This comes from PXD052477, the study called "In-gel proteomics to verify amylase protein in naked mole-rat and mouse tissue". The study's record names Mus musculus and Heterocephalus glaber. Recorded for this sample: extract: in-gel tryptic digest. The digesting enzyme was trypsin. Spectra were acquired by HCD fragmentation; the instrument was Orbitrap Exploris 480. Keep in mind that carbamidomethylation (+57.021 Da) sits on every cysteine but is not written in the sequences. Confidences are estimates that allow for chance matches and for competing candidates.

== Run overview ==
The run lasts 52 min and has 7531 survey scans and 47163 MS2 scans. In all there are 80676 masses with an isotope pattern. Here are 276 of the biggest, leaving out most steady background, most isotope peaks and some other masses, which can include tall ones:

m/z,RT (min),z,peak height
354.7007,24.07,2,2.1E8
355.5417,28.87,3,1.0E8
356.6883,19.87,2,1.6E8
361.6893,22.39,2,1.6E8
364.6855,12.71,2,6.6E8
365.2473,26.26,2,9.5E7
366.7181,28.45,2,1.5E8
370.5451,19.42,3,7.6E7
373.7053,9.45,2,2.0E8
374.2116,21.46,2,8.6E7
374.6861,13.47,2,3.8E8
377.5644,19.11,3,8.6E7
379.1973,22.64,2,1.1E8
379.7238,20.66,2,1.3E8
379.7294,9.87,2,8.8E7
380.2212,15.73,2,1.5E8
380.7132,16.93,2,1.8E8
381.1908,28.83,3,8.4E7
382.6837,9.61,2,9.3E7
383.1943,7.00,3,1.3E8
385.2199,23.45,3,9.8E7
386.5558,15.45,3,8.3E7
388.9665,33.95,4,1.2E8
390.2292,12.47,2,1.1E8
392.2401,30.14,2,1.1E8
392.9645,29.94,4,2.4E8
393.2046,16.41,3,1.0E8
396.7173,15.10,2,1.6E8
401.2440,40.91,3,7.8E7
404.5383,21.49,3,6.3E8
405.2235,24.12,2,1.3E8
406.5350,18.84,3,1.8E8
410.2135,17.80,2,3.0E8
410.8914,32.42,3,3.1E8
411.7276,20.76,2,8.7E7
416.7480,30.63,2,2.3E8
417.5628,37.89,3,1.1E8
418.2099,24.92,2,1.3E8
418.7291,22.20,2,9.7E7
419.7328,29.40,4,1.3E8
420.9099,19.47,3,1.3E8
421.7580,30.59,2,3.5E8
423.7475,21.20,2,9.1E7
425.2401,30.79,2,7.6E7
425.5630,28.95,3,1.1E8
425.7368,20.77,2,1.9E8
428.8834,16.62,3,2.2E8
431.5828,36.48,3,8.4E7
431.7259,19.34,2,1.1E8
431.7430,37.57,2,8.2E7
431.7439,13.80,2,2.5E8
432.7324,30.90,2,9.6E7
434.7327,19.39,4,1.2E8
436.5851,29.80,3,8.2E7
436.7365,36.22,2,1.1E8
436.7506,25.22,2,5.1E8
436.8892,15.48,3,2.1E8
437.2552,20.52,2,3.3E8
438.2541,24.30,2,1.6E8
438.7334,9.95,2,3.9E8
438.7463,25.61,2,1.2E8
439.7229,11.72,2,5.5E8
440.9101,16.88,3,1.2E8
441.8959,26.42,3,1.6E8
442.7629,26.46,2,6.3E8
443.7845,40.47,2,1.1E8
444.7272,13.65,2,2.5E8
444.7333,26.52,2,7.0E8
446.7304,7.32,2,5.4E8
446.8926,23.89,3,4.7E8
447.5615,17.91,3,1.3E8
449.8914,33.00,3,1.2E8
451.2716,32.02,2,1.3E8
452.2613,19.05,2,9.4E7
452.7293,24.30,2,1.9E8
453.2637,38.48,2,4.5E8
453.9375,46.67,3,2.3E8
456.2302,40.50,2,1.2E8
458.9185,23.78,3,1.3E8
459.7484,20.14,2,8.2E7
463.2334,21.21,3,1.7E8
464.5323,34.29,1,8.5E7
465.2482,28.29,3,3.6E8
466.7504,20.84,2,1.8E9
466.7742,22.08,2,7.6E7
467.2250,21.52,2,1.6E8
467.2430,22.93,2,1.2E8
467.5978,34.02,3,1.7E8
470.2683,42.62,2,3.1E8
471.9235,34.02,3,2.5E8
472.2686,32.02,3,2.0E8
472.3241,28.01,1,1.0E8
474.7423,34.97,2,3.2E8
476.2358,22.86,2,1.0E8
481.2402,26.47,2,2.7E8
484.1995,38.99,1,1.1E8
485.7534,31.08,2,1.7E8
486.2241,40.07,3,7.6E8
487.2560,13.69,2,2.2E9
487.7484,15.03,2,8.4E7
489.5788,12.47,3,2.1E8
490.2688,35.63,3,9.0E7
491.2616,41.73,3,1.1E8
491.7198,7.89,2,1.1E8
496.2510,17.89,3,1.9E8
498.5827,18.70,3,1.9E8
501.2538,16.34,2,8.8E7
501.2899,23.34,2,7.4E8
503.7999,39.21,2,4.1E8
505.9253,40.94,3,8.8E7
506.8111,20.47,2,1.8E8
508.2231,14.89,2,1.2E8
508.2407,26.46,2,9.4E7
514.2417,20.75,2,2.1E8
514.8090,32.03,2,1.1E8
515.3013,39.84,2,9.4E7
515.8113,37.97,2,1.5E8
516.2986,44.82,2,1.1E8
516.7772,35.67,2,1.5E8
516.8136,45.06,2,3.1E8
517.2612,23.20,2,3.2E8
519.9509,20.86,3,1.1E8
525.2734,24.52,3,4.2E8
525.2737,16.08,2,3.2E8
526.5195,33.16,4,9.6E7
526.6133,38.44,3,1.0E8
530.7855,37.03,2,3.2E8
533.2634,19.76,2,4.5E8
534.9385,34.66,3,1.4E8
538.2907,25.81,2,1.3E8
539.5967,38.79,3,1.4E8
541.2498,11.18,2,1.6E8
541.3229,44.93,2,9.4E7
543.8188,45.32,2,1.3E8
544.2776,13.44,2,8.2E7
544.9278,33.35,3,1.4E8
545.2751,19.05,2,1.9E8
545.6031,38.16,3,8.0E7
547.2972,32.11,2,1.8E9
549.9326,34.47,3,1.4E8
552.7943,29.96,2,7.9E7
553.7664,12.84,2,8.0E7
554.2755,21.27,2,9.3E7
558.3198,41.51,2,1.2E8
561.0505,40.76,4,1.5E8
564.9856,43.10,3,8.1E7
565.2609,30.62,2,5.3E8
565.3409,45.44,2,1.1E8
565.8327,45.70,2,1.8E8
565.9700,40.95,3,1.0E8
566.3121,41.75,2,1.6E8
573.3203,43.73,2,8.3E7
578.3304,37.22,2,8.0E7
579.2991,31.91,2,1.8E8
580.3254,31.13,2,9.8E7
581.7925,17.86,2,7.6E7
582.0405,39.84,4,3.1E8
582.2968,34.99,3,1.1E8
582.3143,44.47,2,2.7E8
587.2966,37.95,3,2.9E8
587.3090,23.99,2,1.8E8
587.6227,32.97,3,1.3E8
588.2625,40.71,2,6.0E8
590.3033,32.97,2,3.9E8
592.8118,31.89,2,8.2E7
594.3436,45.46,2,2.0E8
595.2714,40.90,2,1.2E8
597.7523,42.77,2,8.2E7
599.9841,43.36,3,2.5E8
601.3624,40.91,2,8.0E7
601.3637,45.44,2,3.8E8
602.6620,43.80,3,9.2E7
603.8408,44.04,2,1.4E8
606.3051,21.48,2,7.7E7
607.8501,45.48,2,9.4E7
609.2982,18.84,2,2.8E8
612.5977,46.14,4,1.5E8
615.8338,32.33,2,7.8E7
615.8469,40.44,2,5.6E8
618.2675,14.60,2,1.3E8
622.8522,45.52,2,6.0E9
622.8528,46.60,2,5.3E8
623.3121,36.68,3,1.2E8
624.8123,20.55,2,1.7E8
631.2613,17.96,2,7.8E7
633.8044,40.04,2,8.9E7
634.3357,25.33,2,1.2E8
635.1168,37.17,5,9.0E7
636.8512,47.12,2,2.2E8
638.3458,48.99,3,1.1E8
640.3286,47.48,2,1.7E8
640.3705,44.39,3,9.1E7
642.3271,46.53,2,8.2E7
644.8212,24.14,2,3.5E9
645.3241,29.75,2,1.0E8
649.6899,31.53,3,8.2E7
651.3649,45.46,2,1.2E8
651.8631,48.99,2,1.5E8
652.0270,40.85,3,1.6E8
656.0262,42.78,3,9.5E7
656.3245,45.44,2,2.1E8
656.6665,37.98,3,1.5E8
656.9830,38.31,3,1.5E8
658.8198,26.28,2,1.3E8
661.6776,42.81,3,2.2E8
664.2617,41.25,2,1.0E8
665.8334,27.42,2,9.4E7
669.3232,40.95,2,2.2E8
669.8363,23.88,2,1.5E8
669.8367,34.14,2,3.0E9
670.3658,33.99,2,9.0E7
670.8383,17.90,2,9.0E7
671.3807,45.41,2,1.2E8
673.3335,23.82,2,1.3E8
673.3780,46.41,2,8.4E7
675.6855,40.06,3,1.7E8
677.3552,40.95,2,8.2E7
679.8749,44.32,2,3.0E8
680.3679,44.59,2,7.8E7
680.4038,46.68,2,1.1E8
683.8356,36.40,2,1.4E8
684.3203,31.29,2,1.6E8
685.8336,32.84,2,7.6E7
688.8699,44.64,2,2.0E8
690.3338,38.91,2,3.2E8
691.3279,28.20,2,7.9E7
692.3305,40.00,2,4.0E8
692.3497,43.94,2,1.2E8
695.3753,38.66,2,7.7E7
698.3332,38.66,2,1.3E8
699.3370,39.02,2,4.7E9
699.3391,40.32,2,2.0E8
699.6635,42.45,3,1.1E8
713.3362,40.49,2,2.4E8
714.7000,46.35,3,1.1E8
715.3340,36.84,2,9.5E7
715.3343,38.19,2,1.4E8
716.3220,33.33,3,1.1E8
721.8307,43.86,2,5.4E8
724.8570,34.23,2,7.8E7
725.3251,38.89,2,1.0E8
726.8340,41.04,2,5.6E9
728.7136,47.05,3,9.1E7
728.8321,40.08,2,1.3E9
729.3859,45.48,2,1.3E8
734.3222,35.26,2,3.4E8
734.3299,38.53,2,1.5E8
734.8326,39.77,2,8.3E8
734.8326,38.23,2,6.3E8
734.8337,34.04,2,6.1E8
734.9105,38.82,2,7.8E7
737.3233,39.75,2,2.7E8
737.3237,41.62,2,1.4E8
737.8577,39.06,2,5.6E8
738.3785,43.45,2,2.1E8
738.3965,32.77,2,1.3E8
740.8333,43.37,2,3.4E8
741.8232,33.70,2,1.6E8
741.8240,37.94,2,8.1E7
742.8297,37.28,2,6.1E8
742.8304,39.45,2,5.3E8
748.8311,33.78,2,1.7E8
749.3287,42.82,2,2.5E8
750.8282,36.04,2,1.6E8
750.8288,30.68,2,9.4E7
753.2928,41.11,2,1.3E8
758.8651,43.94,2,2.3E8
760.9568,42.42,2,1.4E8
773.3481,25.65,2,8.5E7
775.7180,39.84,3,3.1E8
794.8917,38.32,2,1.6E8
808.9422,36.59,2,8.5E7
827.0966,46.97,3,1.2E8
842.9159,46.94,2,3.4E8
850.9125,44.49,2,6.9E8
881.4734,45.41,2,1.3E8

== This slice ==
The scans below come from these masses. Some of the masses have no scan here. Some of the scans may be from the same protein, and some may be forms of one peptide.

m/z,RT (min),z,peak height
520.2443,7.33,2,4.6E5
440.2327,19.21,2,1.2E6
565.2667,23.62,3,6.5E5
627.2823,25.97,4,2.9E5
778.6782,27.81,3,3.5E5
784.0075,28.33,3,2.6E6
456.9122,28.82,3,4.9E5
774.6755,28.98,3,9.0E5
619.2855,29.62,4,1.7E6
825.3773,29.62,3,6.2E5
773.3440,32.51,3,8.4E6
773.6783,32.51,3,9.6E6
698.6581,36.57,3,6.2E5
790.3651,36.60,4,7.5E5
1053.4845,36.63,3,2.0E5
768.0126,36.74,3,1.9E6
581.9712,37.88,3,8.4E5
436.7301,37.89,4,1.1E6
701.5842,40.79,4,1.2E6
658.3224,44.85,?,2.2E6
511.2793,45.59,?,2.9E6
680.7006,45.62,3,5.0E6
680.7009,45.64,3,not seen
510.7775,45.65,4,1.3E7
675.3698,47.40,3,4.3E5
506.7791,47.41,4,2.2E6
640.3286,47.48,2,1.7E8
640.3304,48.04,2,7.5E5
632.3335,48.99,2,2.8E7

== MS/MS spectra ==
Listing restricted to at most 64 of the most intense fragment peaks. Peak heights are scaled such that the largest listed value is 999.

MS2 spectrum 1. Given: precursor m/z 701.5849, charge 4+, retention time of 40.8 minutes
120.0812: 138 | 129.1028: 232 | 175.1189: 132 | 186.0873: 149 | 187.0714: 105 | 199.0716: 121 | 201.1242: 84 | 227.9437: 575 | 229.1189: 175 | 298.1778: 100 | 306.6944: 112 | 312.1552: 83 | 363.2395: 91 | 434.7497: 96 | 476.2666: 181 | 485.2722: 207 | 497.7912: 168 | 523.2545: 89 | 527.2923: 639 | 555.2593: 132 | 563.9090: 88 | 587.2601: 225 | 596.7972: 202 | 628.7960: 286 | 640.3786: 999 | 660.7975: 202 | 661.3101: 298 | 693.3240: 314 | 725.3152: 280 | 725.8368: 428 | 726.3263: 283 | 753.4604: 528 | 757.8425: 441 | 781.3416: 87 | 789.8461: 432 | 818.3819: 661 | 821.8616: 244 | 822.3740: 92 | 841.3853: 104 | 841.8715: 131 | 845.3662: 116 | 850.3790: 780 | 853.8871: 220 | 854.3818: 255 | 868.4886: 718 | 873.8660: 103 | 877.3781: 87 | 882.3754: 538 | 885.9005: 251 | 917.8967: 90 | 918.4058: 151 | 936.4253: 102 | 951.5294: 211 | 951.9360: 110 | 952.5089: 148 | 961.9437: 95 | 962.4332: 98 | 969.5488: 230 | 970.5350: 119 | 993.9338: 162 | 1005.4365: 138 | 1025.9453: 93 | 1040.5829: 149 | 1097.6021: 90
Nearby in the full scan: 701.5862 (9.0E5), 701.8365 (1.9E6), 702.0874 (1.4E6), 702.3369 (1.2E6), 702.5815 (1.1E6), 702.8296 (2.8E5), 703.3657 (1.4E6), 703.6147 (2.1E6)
Match: AARLDILDTAGQEEFGAM(+15.99)REQYM(+15.99)R (prob. 0.99)
Fragment matches:
ion	m/z
immonium F	120.0812
y1	175.1189
GQ internal	186.0873
LD-CO internal	201.1242
LD internal	229.1189
b8 2+	434.7497
b9-H2O 2+	476.2666
b9 2+	485.2722
b5	527.2923
y9-CH4SO 2+	555.2593
y9 2+	587.2601
y10-CH4SO 2+	628.7960
b6	640.3786
y10 2+	660.7975
y11 2+	725.3152
b7	753.4604
y12-CH4SO 2+	757.8425
y12 2+	789.8461
y13-NH3 2+	845.3662
y14-CH4SO 2+	850.3790
b8	868.4886
y14-NH3 2+	873.8660
y14 2+	882.3754
y15-CH4SO 2+	885.9005
y15 2+	917.8967
y15 2+ M+1	918.4058
b9-H2O	951.5294
b9-NH3	952.5089
b9	969.5488
y17-CH4SO 2+	993.9338
y17 2+	1025.9453
b10	1040.5829
b11	1097.6021

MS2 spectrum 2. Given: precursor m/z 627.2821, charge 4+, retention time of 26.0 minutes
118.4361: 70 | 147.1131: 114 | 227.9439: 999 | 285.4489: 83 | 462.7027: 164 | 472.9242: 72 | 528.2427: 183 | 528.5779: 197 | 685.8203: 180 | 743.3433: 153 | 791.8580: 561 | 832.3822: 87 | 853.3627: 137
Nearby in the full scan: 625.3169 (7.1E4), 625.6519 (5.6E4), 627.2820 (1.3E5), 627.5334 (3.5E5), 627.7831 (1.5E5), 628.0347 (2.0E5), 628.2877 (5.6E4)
Match: RYTM(+15.99)GGGNAPDYDRSQW(+31.99)LNEK (prob. 0.35)
Fragment matches:
ion	m/z
y1	147.1131
b9 2+	462.7027
y12 3+	528.2427
y12 3+ M+1	528.5779
y10 2+	685.8203
y12 2+	791.8580
y6-NH3	832.3822
b8	853.3627

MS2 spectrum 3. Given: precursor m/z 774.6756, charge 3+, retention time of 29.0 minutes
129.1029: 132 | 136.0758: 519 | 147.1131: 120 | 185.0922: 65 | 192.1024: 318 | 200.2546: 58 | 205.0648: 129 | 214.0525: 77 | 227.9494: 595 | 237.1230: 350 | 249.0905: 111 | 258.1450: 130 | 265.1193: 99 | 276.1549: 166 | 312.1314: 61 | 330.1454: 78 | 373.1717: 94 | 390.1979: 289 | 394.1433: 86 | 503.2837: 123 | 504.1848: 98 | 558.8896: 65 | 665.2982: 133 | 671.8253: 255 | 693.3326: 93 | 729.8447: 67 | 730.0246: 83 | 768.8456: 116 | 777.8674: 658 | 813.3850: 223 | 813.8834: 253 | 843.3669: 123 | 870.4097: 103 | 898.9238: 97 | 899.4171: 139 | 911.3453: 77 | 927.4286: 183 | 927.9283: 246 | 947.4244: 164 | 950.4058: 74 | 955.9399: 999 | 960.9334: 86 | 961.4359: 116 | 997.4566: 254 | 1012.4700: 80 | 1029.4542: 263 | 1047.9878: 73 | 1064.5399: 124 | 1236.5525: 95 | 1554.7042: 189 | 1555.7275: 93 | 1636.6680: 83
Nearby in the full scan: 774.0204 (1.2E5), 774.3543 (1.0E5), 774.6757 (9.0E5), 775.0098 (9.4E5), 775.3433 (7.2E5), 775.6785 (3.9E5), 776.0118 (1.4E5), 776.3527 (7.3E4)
Match: YTM(+15.99)GGGNAPDYDRSQW(+3.99)LNEK (prob. 0.85)
Fragment matches:
ion	m/z
y1-H2O	129.1029
immonium Y	136.0758
y1	147.1131
M(+15.99)G internal	205.0648
a2	237.1230
TM(+15.99) internal	249.0905
y2-H2O	258.1450
b2	265.1193
y2	276.1549
y3-NH3	373.1717
y3	390.1979
b3-H2O	394.1433
y4	503.2837
y10 2+	671.8253
y12 2+	777.8674
y13 2+	813.3850
y13 2+ M+1	813.8834
y14 2+	870.4097
y15 2+	898.9238
y16 2+	927.4286
y16 2+ M+1	927.9283
y17-NH3 2+	947.4244
y17 2+	955.9399
y18-CH4SO 2+	997.4566
y18 2+	1029.4542
y8	1064.5399
y12	1554.7042

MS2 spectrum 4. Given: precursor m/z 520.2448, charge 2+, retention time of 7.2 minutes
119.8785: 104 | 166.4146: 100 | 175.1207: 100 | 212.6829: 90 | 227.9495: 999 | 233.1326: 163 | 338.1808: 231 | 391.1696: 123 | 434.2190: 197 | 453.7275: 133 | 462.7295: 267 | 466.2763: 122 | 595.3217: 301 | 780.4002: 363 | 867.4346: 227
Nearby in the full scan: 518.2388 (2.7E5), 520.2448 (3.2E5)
Match: DGSGQEKYR (prob. 0.99)
Fragment matches:
ion	m/z
y1	175.1207
y2	338.1808
y7 2+	434.2190
y8-H2O 2+	453.7275
y8 2+	462.7295
y3	466.2763
y4	595.3217
y6	780.4002
y7	867.4346

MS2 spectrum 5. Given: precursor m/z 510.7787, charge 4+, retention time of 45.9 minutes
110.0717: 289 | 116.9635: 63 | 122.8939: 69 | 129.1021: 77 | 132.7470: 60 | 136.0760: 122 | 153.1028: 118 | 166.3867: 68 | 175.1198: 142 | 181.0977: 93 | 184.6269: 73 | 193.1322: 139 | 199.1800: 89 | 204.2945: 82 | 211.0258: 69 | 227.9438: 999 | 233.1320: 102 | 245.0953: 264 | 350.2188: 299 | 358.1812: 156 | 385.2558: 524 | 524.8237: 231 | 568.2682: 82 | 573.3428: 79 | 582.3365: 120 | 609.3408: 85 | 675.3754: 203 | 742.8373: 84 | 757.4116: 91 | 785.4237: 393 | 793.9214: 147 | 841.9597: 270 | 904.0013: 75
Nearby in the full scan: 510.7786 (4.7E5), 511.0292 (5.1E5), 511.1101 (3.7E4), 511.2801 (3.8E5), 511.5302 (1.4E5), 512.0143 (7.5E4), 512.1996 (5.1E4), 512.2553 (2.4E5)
Match: PM(+15.99)ILGYWDLRGISHPIR (prob. 0.99)
Fragment matches:
ion	m/z
immonium H	110.0717
immonium Y	136.0760
y1	175.1198
b2-CH4SO	181.0977
y3 2+	193.1322
b2	245.0953
y9 3+	350.2188
b3	358.1812
y3	385.2558
y9 2+	524.8237
y10 2+	582.3365
y5	609.3408
y11 2+	675.3754
y13 2+	785.4237
y14 2+	841.9597

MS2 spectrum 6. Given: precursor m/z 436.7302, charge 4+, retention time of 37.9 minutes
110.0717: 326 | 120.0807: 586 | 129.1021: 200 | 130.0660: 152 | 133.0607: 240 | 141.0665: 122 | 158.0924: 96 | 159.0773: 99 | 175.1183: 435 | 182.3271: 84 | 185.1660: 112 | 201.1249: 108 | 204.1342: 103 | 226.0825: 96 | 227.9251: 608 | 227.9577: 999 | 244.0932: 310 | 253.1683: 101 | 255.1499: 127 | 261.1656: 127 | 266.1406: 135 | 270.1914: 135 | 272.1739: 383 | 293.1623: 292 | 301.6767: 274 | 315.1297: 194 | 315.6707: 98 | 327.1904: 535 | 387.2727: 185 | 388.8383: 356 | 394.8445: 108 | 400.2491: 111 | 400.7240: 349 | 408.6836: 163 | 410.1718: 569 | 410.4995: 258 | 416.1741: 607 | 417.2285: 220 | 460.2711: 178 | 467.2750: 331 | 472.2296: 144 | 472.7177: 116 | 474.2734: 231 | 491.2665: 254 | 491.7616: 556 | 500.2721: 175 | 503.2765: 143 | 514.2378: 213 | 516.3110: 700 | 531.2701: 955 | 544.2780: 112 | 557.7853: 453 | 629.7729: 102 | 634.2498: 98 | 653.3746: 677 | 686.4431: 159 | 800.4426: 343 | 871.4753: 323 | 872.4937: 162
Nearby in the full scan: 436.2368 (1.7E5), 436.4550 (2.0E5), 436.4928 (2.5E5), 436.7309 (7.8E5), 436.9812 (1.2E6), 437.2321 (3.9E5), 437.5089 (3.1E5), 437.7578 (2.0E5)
Match: IRM(+15.99)NVDQAFHELVR (prob. 0.99)
Fragment matches:
ion	m/z
immonium H	110.0717
immonium F	120.0807
y1-NH3	158.0924
y1	175.1183
DQ internal	244.0932
b2-NH3	253.1683
b4 2+	266.1406
b2	270.1914
DQA internal	315.1297
b5 2+	315.6707
y5 2+	327.1904
y3	387.2727
y6 2+	400.7240
b3	417.2285
b4-CH4SO	467.2750
y8-H2O 2+	491.2665
y8-NH3 2+	491.7616
y8 2+	500.2721
a4	503.2765
b4-NH3	514.2378
y4	516.3110
b4	531.2701
y13 3+	544.2780
y9 2+	557.7853
y5	653.3746
y6	800.4426
y7	871.4753

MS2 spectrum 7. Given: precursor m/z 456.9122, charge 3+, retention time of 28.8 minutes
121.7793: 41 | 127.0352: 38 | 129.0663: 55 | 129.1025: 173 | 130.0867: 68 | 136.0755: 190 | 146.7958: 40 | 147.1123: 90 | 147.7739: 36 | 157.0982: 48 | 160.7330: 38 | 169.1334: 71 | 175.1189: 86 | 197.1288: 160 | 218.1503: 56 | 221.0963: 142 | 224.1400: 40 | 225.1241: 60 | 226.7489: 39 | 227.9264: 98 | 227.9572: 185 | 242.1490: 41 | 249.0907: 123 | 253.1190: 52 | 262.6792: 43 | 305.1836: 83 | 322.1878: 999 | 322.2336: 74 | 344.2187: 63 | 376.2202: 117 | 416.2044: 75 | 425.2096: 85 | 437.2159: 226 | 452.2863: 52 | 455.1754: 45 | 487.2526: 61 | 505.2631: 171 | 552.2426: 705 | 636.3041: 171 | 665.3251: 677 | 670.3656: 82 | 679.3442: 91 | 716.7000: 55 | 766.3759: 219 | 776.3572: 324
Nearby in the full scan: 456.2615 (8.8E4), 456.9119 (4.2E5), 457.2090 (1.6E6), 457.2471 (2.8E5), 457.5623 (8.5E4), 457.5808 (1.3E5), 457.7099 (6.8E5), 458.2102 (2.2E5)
Match: QLKVTYMEASAK (prob. 0.99)
Fragment matches:
ion	m/z
y1-H2O	129.1025
y1-NH3	130.0867
immonium Y	136.0755
y1	147.1123
y2	218.1503
b2-H2O	224.1400
b2-NH3	225.1241
b2	242.1490
y3	305.1836
y4	376.2202
b4-NH3	452.2863
y5-H2O	487.2526
y5	505.2631
y6	636.3041

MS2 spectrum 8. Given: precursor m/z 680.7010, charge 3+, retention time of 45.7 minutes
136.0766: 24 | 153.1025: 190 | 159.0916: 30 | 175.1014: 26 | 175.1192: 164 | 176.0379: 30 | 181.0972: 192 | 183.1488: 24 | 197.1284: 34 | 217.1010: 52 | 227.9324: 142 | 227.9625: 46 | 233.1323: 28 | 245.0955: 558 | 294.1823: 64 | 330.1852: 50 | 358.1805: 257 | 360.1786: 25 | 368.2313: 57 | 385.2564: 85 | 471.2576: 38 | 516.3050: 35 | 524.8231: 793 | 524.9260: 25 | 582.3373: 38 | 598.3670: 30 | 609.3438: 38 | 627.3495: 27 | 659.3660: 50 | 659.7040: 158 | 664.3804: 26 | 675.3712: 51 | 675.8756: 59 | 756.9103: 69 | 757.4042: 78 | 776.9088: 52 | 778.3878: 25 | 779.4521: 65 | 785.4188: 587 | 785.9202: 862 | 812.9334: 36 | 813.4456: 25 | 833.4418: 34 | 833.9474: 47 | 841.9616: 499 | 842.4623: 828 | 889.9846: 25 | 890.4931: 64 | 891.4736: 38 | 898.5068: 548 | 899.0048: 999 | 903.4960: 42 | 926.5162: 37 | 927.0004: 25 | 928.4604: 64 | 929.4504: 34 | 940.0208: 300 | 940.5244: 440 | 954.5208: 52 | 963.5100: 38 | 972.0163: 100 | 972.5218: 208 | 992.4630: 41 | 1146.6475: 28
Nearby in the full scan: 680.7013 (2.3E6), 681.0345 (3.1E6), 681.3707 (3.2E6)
Same neutral mass as scan 5, at another charge and at about the same time. The peaks in common include scan 5's y1, y3, y5, y9 2+, y10 2+, y11 2+, y13 2+ and y14 2+.
Match: PM(+15.99)ILGYWDLRGISHPIR (prob. 0.99)
Fragment matches:
ion	m/z
immonium Y	136.0766
immonium W	159.0916
y1	175.1192
b2-CH4SO	181.0972
a2	217.1010
b2	245.0955
b3-CH4SO	294.1823
a3	330.1852
b3	358.1805
y3-NH3	368.2313
y3	385.2564
y9-NH3 2+	516.3050
y9 2+	524.8231
y10 2+	582.3373
y5	609.3438
b6-CH4SO	627.3495
precursor-CH4SO 3+	659.3660
y11 2+	675.3712
y11 2+ M+1	675.8756
y12 2+	756.9103
y13-NH3 2+	776.9088
y7	779.4521
y13 2+	785.4188
y13 2+ M+1	785.9202
y14-NH3 2+	833.4418
y14-NH3 2+ M+1	833.9474
y14 2+	841.9616
y14 2+ M+1	842.4623
y15-NH3 2+	889.9846
y15 2+	898.5068
y15 2+ M+1	899.0048
b8-CH4SO	928.4604
y16-CH4SO 2+	940.0208
y16-CH4SO 2+ M+1	940.5244
y16-NH3 2+	963.5100
y16 2+	972.0163
y16 2+ M+1	972.5218
b8	992.4630
y10-NH3	1146.6475

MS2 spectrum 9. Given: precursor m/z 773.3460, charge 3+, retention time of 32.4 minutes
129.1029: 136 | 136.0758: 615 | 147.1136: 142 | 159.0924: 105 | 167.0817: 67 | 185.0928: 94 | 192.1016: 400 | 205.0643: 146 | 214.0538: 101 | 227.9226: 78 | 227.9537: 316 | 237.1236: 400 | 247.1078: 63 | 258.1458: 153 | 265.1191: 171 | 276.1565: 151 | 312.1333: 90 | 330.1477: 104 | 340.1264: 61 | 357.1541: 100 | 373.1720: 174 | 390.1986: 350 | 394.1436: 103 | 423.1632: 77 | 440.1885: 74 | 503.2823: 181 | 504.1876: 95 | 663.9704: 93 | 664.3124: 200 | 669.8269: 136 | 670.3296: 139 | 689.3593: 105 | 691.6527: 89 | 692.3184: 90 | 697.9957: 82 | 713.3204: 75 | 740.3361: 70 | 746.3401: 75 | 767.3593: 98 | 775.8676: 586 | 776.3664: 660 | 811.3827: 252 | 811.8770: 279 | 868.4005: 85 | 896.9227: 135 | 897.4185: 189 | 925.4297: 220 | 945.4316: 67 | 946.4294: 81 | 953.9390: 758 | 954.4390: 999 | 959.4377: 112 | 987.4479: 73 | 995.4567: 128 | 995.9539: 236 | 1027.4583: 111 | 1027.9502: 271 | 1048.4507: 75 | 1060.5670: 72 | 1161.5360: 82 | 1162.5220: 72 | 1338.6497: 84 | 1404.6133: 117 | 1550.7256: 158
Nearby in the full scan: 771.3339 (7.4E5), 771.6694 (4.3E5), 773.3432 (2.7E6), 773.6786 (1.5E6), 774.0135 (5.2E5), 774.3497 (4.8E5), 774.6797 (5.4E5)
Compared with scan 3, the neutral mass is about 3.99 Da lighter. Recurring here: scan 3's b2, y1, y2, y3 and y4. Moved by the same mass, divided by the ion's charge: scan 3's y8 to 1060.5670, y10 2+ to 669.8269, y12 to 1550.7256, y12 2+ to 775.8676, y13 2+ to 811.3827.
Match: YTM(+15.99)GGGNAPDYDRSQWLNEK (prob. 0.99)
Fragment matches:
ion	m/z
y1-H2O	129.1029
immonium Y	136.0758
y1	147.1136
immonium W	159.0924
M(+15.99)G internal	205.0643
a2	237.1236
b2-H2O	247.1078
y2-H2O	258.1458
b2	265.1191
y2	276.1565
y3-NH3	373.1720
y3	390.1986
b3-H2O	394.1436
y4	503.2823
y10 2+	669.8269
y10 2+ M+1	670.3296
y5	689.3593
y12-NH3 2+	767.3593
y12 2+	775.8676
y12 2+ M+1	776.3664
y13 2+	811.3827
y13 2+ M+1	811.8770
y14 2+	868.4005
y15 2+	896.9227
y15 2+ M+1	897.4185
y16 2+	925.4297
y17-NH3 2+	945.4316
y17 2+	953.9390
y17 2+ M+1	954.4390
y18-CH4SO 2+	995.4567
y18-CH4SO 2+ M+1	995.9539
y18 2+	1027.4583
y8	1060.5670
y10	1338.6497
y12	1550.7256

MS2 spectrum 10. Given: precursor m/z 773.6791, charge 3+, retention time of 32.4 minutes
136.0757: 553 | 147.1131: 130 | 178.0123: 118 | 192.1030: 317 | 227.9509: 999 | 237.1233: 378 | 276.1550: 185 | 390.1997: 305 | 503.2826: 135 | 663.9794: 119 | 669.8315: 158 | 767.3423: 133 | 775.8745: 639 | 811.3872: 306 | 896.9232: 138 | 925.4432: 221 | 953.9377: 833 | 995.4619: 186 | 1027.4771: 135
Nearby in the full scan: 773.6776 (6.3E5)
Match: YTM(+15.99)GGGNAPDYDRSQWLNEK as its M+1 isotope (prob. 0.99)
Fragment matches:
ion	m/z
immonium Y	136.0757
y1	147.1131
a2	237.1233
y2	276.1550
y3	390.1997
y4	503.2826
y10 2+	669.8315
precursor-H2O 3+	767.3423
y12 2+	775.8745
y13 2+	811.3872
y15 2+	896.9232
y16 2+	925.4432
y17 2+	953.9377

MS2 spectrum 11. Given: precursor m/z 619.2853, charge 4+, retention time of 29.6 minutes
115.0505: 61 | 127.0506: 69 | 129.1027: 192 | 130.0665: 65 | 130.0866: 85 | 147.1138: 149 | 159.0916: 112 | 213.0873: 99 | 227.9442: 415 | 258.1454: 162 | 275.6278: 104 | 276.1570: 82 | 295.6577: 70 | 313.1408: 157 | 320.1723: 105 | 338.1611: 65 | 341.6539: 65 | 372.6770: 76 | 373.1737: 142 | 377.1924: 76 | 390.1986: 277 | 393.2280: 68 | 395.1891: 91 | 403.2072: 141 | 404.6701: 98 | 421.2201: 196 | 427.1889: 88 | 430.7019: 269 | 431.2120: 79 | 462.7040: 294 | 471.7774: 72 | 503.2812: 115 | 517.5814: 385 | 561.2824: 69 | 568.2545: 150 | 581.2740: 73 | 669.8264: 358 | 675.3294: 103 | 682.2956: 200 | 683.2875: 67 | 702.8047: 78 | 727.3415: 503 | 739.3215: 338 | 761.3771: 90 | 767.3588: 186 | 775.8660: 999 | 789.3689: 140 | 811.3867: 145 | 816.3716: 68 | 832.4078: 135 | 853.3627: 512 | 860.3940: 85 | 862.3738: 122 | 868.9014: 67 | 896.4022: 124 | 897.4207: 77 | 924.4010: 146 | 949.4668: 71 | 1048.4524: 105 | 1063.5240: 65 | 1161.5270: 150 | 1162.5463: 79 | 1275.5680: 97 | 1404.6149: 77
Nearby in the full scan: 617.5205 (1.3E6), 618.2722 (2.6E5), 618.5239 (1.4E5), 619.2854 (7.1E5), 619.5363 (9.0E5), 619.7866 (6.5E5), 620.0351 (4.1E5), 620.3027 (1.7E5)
Compared with scan 9, the neutral mass is about 156.10 Da heavier. Recurring here: scan 9's y1, y2, y3, y4, y10 2+, y12 2+ and y13 2+. Moved by the same mass: that scan's b2 to 421.2201 (b3 here).
Match: RYTM(+15.99)GGGNAPDYDRSQWLNEK (prob. 0.99)
Fragment matches:
ion	m/z
GG internal	115.0505
y1-H2O	129.1027
y2-NH3 2+	130.0665
y1-NH3	130.0866
y1	147.1138
immonium W	159.0916
PD internal	213.0873
y2-H2O	258.1454
b4-H2O 2+	275.6278
y2	276.1570
b5 2+	313.1408
b2	320.1723
b6 2+	341.6539
y3-NH3	373.1737
y3	390.1986
a3	393.2280
b3-H2O	403.2072
b3	421.2201
b8 2+	427.1889
b9 2+	462.7040
y4	503.2812
y12 3+	517.5814
b5-CH4SO	561.2824
b4	568.2545
y10 2+	669.8264
b6	682.2956
y11 2+	727.3415
b7	739.3215
y12-NH3 2+	767.3588
y12 2+	775.8660
b8-CH4SO	789.3689
y13 2+	811.3867
b8	853.3627
a9	896.4022
b9	924.4010

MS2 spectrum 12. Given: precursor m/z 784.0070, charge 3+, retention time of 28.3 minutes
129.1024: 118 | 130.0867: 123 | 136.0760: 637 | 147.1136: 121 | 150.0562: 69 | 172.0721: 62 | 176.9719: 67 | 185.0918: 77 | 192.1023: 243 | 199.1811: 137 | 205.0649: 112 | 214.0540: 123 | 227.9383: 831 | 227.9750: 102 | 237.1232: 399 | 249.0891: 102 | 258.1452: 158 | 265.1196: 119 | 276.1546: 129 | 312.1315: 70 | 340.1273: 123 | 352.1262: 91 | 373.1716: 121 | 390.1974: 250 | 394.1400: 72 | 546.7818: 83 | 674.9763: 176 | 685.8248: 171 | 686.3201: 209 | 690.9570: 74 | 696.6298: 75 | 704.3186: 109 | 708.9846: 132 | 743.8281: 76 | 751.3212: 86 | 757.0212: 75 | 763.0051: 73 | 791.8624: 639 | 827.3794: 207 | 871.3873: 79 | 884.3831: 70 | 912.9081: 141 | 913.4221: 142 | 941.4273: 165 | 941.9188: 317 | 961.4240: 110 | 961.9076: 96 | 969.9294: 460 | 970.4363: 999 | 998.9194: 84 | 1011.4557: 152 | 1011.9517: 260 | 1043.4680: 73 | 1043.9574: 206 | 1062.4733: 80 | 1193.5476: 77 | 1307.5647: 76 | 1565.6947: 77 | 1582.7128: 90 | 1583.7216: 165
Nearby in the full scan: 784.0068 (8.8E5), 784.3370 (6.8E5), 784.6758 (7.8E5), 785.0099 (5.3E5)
Relative to scan 9, the neutral mass is about 31.98 Da heavier. Shared peaks include scan 9's b2, y1, y2 and y3. Moved by the same mass, divided by the ion's charge: scan 9's y10 2+ to 685.8248, y12 to 1582.7128, y12 2+ to 791.8624, y13 2+ to 827.3794, y14 2+ to 884.3831.
Match: YTM(+15.99)GGGNAPDYDRSQW(+31.99)LNEK (prob. 0.85)
Fragment matches:
ion	m/z
y1-H2O	129.1024
y1-NH3	130.0867
immonium Y	136.0760
y1	147.1136
GN internal	172.0721
M(+15.99)G internal	205.0649
a2	237.1232
TM(+15.99) internal	249.0891
y2-H2O	258.1452
b2	265.1196
y2	276.1546
y3-NH3	373.1716
y3	390.1974
b3-H2O	394.1400
y8 2+	546.7818
y10 2+	685.8248
y10 2+ M+1	686.3201
y5-NH3	704.3186
y12 2+	791.8624
y13 2+	827.3794
y14 2+	884.3831
y15 2+	912.9081
y16 2+	941.4273
y17-NH3 2+	961.4240
y17 2+	969.9294
y17 2+ M+1	970.4363
y18-CH4SO 2+	1011.4557
y18-CH4SO 2+ M+1	1011.9517
y18 2+	1043.4680
y12-NH3	1565.6947
y12	1582.7128
y12 M+1	1583.7216

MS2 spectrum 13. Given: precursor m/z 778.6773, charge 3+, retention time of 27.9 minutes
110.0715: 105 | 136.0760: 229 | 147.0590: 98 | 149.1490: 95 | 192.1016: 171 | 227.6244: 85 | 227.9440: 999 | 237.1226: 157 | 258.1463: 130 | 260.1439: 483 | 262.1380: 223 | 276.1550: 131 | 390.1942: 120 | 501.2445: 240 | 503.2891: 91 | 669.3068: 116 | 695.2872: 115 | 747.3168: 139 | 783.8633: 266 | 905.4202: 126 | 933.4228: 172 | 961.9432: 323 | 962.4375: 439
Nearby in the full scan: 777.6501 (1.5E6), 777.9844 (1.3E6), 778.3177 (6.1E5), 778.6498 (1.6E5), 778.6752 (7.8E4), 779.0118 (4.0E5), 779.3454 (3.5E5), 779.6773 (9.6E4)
Match: YTM(+15.99)GGGNAPDYDRSQW(+15.99)LNEK (prob. 0.35)
Fragment matches:
ion	m/z
immonium Y	136.0760
a2	237.1226
y2-H2O	258.1463
y2	276.1550
y3	390.1942
y4	503.2891
y10-NH3 2+	669.3068
y12 2+	783.8633
y16 2+	933.4228
y17 2+	961.9432
y17 2+ M+1	962.4375

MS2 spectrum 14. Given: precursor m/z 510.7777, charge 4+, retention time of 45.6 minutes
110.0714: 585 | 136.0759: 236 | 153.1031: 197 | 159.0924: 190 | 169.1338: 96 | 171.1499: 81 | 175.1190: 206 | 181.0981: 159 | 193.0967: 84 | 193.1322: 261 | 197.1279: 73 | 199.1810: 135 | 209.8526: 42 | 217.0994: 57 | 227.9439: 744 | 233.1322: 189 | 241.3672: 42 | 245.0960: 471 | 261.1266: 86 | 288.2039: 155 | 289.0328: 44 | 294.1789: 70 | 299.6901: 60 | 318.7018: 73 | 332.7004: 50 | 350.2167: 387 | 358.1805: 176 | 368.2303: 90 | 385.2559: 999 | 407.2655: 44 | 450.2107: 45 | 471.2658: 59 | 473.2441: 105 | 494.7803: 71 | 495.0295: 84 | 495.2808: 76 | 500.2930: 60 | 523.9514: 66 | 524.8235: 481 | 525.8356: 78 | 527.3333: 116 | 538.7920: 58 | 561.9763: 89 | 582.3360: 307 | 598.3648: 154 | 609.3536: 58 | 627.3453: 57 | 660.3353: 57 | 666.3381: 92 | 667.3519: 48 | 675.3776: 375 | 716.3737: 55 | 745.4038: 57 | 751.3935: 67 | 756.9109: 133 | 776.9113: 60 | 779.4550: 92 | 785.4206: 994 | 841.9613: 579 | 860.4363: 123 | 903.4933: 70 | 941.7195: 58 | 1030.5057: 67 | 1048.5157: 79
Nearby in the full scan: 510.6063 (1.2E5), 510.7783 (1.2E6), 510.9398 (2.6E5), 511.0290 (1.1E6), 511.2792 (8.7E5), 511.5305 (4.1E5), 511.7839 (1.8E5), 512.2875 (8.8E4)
The same neutral mass as scan 8, in a different charge state and at about the same time. Shared peaks include that scan's y5, y7, y9 2+, y10 2+, y11 2+, y12 2+, y13 2+ and y14 2+.
Match: PM(+15.99)ILGYWDLRGISHPIR (prob. 0.99)
Fragment matches:
ion	m/z
immonium H	110.0714
immonium Y	136.0759
immonium W	159.0924
y1	175.1190
b2-CH4SO	181.0981
y3 2+	193.1322
a2	217.0994
M(+15.99)I-CO internal	233.1322
b2	245.0960
M(+15.99)I internal	261.1266
y2	288.2039
y9 3+	350.2167
b3	358.1805
y3-NH3	368.2303
y3	385.2559
b4-CH4SO	407.2655
b4	471.2658
precursor-CH4SO 4+	494.7803
precursor-CH4SO 4+ M+1	495.0295
precursor-CH4SO 4+ M+2	495.2808
y13 3+	523.9514
y9 2+	524.8235
y10 2+	582.3360
y5	609.3536
y11 2+	675.3776
b12 2+	716.3737
y12 2+	756.9109
y13-NH3 2+	776.9113
y7	779.4550
y13 2+	785.4206
y14 2+	841.9613

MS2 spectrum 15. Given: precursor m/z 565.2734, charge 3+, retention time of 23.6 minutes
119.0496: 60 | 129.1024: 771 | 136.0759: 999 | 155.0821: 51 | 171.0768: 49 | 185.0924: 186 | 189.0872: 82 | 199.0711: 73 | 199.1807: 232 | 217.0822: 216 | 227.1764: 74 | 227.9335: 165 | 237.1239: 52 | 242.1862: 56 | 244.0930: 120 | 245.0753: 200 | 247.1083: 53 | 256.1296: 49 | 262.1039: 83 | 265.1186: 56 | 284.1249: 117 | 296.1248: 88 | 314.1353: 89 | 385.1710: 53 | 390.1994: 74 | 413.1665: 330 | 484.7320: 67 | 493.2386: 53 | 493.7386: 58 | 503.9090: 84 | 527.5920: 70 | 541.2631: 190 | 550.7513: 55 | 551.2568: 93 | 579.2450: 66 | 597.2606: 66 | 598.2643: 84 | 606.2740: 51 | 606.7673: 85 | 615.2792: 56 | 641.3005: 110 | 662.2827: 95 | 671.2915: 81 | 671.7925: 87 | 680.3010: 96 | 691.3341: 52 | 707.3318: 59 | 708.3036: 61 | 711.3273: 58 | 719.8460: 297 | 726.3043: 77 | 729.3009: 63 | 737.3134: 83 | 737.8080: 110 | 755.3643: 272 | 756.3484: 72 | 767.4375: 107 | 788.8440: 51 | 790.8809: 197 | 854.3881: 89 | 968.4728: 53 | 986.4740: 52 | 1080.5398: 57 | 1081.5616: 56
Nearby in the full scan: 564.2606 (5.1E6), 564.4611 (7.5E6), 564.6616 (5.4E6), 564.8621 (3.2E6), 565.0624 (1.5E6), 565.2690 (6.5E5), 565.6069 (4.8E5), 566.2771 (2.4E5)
Match: (+42.01)-AAAGWRDGSGQEKYR (prob. 0.90)
Fragment matches:
ion	m/z
immonium Y	136.0759
b2	185.0924
b3	256.1296
y13 3+	503.9090
y14 3+	527.5920
y11 2+	691.3341
y12-NH3 2+	711.3273
y12 2+	719.8460
y13 2+	755.3643
y14 2+	790.8809

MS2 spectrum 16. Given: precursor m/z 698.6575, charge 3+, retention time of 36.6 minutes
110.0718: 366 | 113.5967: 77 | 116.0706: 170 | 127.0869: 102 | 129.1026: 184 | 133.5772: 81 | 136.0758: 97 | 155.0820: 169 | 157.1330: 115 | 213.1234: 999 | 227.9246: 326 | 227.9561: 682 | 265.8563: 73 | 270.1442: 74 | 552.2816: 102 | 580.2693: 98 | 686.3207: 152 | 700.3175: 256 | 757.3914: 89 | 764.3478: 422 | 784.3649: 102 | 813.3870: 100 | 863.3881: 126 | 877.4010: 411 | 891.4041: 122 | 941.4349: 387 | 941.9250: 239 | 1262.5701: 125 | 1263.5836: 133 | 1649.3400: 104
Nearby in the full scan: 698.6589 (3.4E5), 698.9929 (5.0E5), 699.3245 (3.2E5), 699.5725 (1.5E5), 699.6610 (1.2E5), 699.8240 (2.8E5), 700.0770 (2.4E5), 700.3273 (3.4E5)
Match: AIEEHGFYTVDHAGPEAGPP (prob. 0.90)
Fragment matches:
ion	m/z
immonium H	110.0718
y1	116.0706
GP-CO internal	127.0869
immonium Y	136.0758
GP internal	155.0820
a2	157.1330
y2	213.1234
y3	270.1442
a5	552.2816
b5	580.2693
b12 2+	700.3175
b14 2+	764.3478
b7	784.3649
b16 2+	877.4010
b18 2+	941.4349
b11	1262.5701
b11 M+1	1263.5836

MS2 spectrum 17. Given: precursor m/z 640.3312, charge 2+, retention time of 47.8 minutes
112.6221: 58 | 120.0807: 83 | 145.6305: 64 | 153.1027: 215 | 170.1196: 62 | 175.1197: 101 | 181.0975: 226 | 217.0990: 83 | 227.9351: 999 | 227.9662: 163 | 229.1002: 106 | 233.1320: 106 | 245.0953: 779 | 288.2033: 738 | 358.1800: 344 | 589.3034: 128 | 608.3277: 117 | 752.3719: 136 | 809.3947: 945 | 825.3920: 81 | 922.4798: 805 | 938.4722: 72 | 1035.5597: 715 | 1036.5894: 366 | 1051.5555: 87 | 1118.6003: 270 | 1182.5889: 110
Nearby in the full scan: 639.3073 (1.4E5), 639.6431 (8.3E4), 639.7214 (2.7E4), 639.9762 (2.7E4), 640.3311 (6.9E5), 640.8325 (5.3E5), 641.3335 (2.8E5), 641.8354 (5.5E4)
Compared with scan 8, this peptide measures about 760.43 Da lighter. The peaks in common include that scan's b2, b3 and y1.
Match: PM(+15.99)ILGYWDLR (prob. 0.99)
Fragment matches:
ion	m/z
y1	175.1197
b2-CH4SO	181.0975
a2	217.0990
b2	245.0953
y2	288.2033
b3	358.1800
y4	589.3034
precursor-CH4SO 2+	608.3277
y5	752.3719
y6	809.3947
y7	922.4798
y8	1035.5597
y9-CH4SO	1118.6003
y9	1182.5889

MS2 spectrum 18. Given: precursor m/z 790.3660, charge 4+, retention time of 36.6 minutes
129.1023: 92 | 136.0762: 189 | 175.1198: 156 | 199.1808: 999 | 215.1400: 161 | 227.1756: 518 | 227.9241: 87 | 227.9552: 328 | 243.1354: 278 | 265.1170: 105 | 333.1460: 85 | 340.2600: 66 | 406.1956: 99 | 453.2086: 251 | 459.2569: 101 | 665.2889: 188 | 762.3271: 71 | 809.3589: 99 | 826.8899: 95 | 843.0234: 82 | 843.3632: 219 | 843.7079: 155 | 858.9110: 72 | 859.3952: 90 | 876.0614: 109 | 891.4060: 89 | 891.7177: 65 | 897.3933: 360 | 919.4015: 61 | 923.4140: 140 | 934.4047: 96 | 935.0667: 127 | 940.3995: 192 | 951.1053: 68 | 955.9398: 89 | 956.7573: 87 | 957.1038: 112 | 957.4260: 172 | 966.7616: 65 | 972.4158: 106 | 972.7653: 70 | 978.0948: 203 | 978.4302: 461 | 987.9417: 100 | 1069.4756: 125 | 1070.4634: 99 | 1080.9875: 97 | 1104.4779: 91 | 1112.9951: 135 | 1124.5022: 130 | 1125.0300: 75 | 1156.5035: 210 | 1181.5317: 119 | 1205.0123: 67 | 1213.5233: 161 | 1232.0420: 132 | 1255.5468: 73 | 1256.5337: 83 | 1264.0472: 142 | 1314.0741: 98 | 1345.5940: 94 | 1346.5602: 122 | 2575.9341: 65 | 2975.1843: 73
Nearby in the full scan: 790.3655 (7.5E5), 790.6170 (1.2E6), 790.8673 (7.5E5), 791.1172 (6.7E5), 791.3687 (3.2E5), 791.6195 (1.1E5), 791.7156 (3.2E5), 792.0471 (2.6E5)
Match: LILEYTNSSYEEKRYTM(+15.99)GGGNAPDYDR (prob. 0.99)
Fragment matches:
ion	m/z
immonium Y	136.0762
y1	175.1198
a2	199.1808
LE-CO internal	215.1400
b2	227.1756
LE internal	243.1354
YT internal	265.1170
y5 2+	333.1460
b3	340.2600
LEY internal	406.1956
y3	453.2086
y5	665.2889
y21 3+	809.3589
y22 3+	843.0234
y22 3+ M+1	843.3632
y23 3+	897.3933
y16 2+	923.4140
y24 3+	940.3995
y17-CH4SO 2+	955.9398
b25 3+	957.1038
y25 3+	978.0948
y25 3+ M+1	978.4302
y17 2+	987.9417
y18 2+	1069.4756
y19-CH4SO 2+	1080.9875
y19-NH3 2+	1104.4779
y19 2+	1112.9951
y20-CH4SO 2+	1124.5022
y20 2+	1156.5035
y21-NH3 2+	1205.0123
y21 2+	1213.5233
y22-CH4SO 2+	1232.0420
y22-NH3 2+	1255.5468
y22 2+	1264.0472
y23 2+	1345.5940

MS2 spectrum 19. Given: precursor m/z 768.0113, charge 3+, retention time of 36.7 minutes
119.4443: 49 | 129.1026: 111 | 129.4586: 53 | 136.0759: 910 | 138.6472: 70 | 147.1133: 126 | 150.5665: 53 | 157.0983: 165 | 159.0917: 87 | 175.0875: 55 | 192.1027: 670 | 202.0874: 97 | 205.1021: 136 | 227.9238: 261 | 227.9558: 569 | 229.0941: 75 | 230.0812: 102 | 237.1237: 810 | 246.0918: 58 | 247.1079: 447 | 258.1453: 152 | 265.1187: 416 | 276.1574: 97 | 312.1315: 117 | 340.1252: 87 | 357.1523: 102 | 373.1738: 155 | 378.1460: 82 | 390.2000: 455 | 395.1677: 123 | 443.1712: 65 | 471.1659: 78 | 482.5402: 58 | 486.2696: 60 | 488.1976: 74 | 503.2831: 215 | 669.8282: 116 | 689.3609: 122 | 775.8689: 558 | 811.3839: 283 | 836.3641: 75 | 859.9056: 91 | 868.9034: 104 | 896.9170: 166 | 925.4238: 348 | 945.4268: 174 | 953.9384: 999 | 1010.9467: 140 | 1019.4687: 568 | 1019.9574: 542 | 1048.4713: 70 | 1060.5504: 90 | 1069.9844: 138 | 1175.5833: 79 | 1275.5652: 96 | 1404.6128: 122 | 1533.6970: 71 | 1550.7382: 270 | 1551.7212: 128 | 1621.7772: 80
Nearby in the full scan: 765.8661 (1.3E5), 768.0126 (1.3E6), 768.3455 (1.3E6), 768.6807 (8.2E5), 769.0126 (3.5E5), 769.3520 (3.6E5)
Relative to scan 9, this peptide measures about 16.00 Da lighter. The peaks in common include scan 9's y8, y10 2+, y12, y12 2+, y13 2+, y15 2+, y16 2+ and y17 2+. Shifted by that mass, divided by the ion's charge: that scan's y18 2+ to 1019.4687.
Match: YTMGGGNAPDYDRSQWLNEK (prob. 0.99)
Fragment matches:
ion	m/z
y1-H2O	129.1026
immonium Y	136.0759
y1	147.1133
immonium W	159.0917
GGN internal	229.0941
a2	237.1237
MGG internal	246.0918
b2-H2O	247.1079
y2-H2O	258.1453
b2	265.1187
y2	276.1574
y3-NH3	373.1738
b3-H2O	378.1460
y3	390.2000
y4	503.2831
y10 2+	669.8282
y5	689.3609
y12 2+	775.8689
y13 2+	811.3839
y14-NH3 2+	859.9056
y15 2+	896.9170
y16 2+	925.4238
y17-NH3 2+	945.4268
y17 2+	953.9384
y18-NH3 2+	1010.9467
y18 2+	1019.4687
y8	1060.5504
y19 2+	1069.9844
y9	1175.5833
y12-NH3	1533.6970
y12	1550.7382
y13	1621.7772

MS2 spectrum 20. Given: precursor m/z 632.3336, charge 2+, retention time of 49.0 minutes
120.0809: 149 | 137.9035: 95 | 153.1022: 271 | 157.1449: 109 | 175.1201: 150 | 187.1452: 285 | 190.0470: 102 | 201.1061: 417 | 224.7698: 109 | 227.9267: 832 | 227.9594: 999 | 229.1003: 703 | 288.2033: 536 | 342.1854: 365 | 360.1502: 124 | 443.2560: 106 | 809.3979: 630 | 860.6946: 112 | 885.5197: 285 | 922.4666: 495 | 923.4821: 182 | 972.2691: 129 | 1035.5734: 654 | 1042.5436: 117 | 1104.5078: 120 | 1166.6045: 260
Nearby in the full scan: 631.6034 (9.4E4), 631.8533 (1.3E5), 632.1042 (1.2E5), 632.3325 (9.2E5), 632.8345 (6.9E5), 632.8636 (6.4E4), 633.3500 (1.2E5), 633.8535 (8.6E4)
Relative to scan 17, the neutral mass is about 16.00 Da lighter. Recurring here: scan 17's y1, y2, y6, y7 and y8. Shifted by that mass: scan 17's b2 to 229.1003, b3 to 342.1854, y9 to 1166.6045.
Match: PMILGYWDLR (prob. 0.99)
Fragment matches:
ion	m/z
y1	175.1201
a2	201.1061
b2	229.1003
y2	288.2033
b3	342.1854
y6	809.3979
y7	922.4666
y8	1035.5734
y9	1166.6045

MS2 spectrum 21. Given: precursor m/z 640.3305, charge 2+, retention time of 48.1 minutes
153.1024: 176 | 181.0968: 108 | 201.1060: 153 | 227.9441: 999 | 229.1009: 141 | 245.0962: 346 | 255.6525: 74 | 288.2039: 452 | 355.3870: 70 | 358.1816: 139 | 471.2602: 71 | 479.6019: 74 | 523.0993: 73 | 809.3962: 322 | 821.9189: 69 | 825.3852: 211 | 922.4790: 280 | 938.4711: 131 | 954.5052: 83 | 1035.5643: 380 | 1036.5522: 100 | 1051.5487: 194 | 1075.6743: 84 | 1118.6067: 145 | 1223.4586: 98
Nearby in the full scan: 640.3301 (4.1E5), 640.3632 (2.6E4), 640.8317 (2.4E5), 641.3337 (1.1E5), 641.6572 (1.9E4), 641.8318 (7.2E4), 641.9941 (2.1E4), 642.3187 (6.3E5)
Same precursor as scan 17 and at about the same time. Recurring here: that scan's b2, b3, y2, y6, y7 and y8.
Match: PM(+15.99)ILGYWDLR (prob. 0.90)
Fragment matches:
ion	m/z
b2-CH4SO	181.0968
b2	245.0962
y2	288.2039
b3	358.1816
b4	471.2602
y6	809.3962
y7	922.4790
y8	1035.5643
y9-CH4SO	1118.6067

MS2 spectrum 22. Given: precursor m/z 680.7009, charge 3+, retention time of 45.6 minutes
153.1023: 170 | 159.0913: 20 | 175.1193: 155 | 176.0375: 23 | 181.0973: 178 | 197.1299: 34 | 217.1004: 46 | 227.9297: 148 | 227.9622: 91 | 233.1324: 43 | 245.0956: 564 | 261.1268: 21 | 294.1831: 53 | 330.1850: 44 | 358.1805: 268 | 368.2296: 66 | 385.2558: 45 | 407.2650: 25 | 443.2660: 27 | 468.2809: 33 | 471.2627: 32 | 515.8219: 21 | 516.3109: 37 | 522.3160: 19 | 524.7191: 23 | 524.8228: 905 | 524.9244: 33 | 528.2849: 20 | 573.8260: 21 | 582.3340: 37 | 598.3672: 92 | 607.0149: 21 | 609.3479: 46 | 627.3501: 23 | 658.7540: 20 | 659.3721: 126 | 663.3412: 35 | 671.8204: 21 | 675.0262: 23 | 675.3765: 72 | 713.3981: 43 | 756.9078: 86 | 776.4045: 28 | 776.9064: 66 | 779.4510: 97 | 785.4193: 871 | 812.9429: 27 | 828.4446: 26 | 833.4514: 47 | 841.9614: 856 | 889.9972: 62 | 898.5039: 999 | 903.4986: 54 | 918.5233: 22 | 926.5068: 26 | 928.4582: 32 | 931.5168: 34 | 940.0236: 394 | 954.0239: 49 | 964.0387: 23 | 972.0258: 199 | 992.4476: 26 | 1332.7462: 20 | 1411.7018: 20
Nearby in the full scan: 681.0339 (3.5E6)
Same precursor as scan 8 and at about the same time. Shared peaks include that scan's y9 2+, y10 2+, y11 2+, y12 2+, y13 2+, y14 2+, y15 2+ and y16 2+.
Match: PM(+15.99)ILGYWDLRGISHPIR (prob. 0.99)
Fragment matches:
ion	m/z
immonium W	159.0913
y1	175.1193
b2-CH4SO	181.0973
a2	217.1004
M(+15.99)I-CO internal	233.1324
b2	245.0956
M(+15.99)I internal	261.1268
b3-CH4SO	294.1831
a3	330.1850
b3	358.1805
y3-NH3	368.2296
y3	385.2558
b4-CH4SO	407.2650
a4	443.2660
y8 2+	468.2809
b4	471.2627
y9-H2O 2+	515.8219
y9-NH3 2+	516.3109
y4	522.3160
y9 2+	524.8228
b5	528.2849
y10-NH3 2+	573.8260
y10 2+	582.3340
y5	609.3479
b6-CH4SO	627.3501
precursor-CH4SO 3+	659.3721
precursor-NH3 3+	675.0262
y11 2+	675.3765
y12 2+	756.9078
y13-NH3 2+	776.9064
y7	779.4510
y13 2+	785.4193
y14-NH3 2+	833.4514
y14 2+	841.9614
y15-NH3 2+	889.9972
y15 2+	898.5039
y8-NH3	918.5233
b8-CH4SO	928.4582
y16-CH4SO 2+	940.0236
y16 2+	972.0258
b8	992.4476

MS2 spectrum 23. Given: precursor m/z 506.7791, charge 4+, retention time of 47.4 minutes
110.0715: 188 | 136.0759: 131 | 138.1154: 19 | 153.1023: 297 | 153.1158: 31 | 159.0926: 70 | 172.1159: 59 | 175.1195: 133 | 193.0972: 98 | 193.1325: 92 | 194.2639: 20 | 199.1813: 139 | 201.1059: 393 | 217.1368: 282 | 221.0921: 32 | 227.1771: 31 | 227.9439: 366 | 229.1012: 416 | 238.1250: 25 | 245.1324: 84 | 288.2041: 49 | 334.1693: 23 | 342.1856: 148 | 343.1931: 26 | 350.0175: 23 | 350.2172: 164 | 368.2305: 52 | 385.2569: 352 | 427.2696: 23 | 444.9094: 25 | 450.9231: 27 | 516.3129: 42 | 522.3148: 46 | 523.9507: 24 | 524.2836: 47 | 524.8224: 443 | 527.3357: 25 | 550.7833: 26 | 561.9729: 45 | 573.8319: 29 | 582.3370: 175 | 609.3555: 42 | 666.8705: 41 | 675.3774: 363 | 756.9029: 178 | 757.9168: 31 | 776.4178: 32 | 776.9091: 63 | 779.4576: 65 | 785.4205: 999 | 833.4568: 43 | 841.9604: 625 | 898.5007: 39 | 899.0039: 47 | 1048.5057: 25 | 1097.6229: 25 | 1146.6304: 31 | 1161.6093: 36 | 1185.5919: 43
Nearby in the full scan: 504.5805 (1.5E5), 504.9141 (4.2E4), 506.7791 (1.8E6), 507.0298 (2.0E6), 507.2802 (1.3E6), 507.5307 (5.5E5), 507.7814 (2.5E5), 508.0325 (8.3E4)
Against scan 22, the neutral mass is about 15.99 Da lighter. Shared peaks include that scan's y7, y9 2+, y10 2+, y11 2+, y12 2+, y13 2+, y14 2+ and y15 2+. Shifted by that mass: that scan's b2 to 229.1012, b3 to 342.1856.
Match: PMILGYWDLRGISHPIR (prob. 0.99)
Fragment matches:
ion	m/z
immonium H	110.0715
immonium Y	136.0759
immonium W	159.0926
y1	175.1195
GY-CO internal	193.0972
y3 2+	193.1325
IL-CO internal	199.1813
a2	201.1059
MI-CO internal	217.1368
GY internal	221.0921
IL internal	227.1771
b2	229.1012
MI internal	245.1324
y2	288.2041
b3	342.1856
y9 3+	350.2172
y3-NH3	368.2305
y3	385.2569
y9-NH3 2+	516.3129
y4	522.3148
y13 3+	523.9507
y9 2+	524.8224
y10-NH3 2+	573.8319
y10 2+	582.3370
y5	609.3555
y11-NH3 2+	666.8705
y11 2+	675.3774
y12 2+	756.9029
y13-H2O 2+	776.4178
y13-NH3 2+	776.9091
y7	779.4576
y13 2+	785.4205
y14-NH3 2+	833.4568
y14 2+	841.9604
y15 2+	898.5007
y15 2+ M+1	899.0039
y10-NH3	1146.6304

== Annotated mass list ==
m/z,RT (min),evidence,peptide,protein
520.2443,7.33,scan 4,DGSGQEKYR,Rras2
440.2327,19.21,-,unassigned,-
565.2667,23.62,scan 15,(+42.01)-AAAGWRDGSGQEKYR,Rras2
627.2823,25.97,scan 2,RYTM(+15.99)GGGNAPDYDRSQW(+31.99)LNEK (only a guess),"a variant or close relative of Glutathione S-transferase (G5BQX2), if the peptide is right"
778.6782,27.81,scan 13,YTM(+15.99)GGGNAPDYDRSQW(+15.99)LNEK (only a guess),"a variant or close relative of Glutathione S-transferase (G5BQX2), if the peptide is right"
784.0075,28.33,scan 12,YTM(+15.99)GGGNAPDYDRSQW(+31.99)LNEK,a variant or close relative of Glutathione S-transferase (G5BQX2)
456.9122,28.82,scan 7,QLKVTYMEASAK,Rras2
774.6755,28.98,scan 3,YTM(+15.99)GGGNAPDYDRSQW(+3.99)LNEK,a variant or close relative of Glutathione S-transferase (G5BQX2)
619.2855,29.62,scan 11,RYTM(+15.99)GGGNAPDYDRSQWLNEK,a variant or close relative of Glutathione S-transferase (G5BQX2)
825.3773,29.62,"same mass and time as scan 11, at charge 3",RYTM(+15.99)GGGNAPDYDRSQWLNEK,a variant or close relative of Glutathione S-transferase (G5BQX2)
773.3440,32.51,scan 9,YTM(+15.99)GGGNAPDYDRSQWLNEK,a variant or close relative of Glutathione S-transferase (G5BQX2)
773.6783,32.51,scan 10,YTM(+15.99)GGGNAPDYDRSQWLNEK as its M+1 isotope,a variant or close relative of Glutathione S-transferase (G5BQX2)
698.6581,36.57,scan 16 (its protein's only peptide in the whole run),AIEEHGFYTVDHAGPEAGPP,Mkrn2os (rests on one peptide)
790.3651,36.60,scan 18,LILEYTNSSYEEKRYTM(+15.99)GGGNAPDYDR,a variant or close relative of Glutathione S-transferase (G5BQX2)
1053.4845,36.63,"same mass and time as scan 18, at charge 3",LILEYTNSSYEEKRYTM(+15.99)GGGNAPDYDR,a variant or close relative of Glutathione S-transferase (G5BQX2)
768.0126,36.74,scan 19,YTMGGGNAPDYDRSQWLNEK,a variant or close relative of Glutathione S-transferase (G5BQX2)
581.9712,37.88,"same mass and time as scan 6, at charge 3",IRM(+15.99)NVDQAFHELVR,Rras2
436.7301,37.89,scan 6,IRM(+15.99)NVDQAFHELVR,Rras2
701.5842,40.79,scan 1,AARLDILDTAGQEEFGAM(+15.99)REQYM(+15.99)R,Rras2
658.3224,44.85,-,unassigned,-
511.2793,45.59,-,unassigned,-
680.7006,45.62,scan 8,PM(+15.99)ILGYWDLRGISHPIR,Glutathione S-transferase (G5BQX2)
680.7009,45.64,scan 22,PM(+15.99)ILGYWDLRGISHPIR,Glutathione S-transferase (G5BQX2)
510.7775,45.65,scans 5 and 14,PM(+15.99)ILGYWDLRGISHPIR,Glutathione S-transferase (G5BQX2)
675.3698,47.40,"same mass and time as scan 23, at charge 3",PMILGYWDLRGISHPIR,Glutathione S-transferase (G5BQX2)
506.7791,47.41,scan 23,PMILGYWDLRGISHPIR,Glutathione S-transferase (G5BQX2)
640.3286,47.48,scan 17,PM(+15.99)ILGYWDLR,Glutathione S-transferase (G5BQX2)
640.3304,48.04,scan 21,PM(+15.99)ILGYWDLR,Glutathione S-transferase (G5BQX2)
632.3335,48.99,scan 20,PMILGYWDLR,Glutathione S-transferase (G5BQX2)

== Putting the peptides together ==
- Scans 1, 4, 6, 7 and 15: 5 peptides of Ras-related protein R-Ras2 (Rras2, P62071, Mus musculus). These scans cover residues 2-16, 61-84 and 148-173 of its 204 residues.
- Scans 3, 5, 8, 9, 10, 11, 12, 14, 17, 18, 19, 20, 21, 22 and 23: 5 peptides of Glutathione S-transferase (LOC101705794, G5BQX2, Heterocephalus glaber) or of its close relatives. Scans 2 and 13 may belong here too.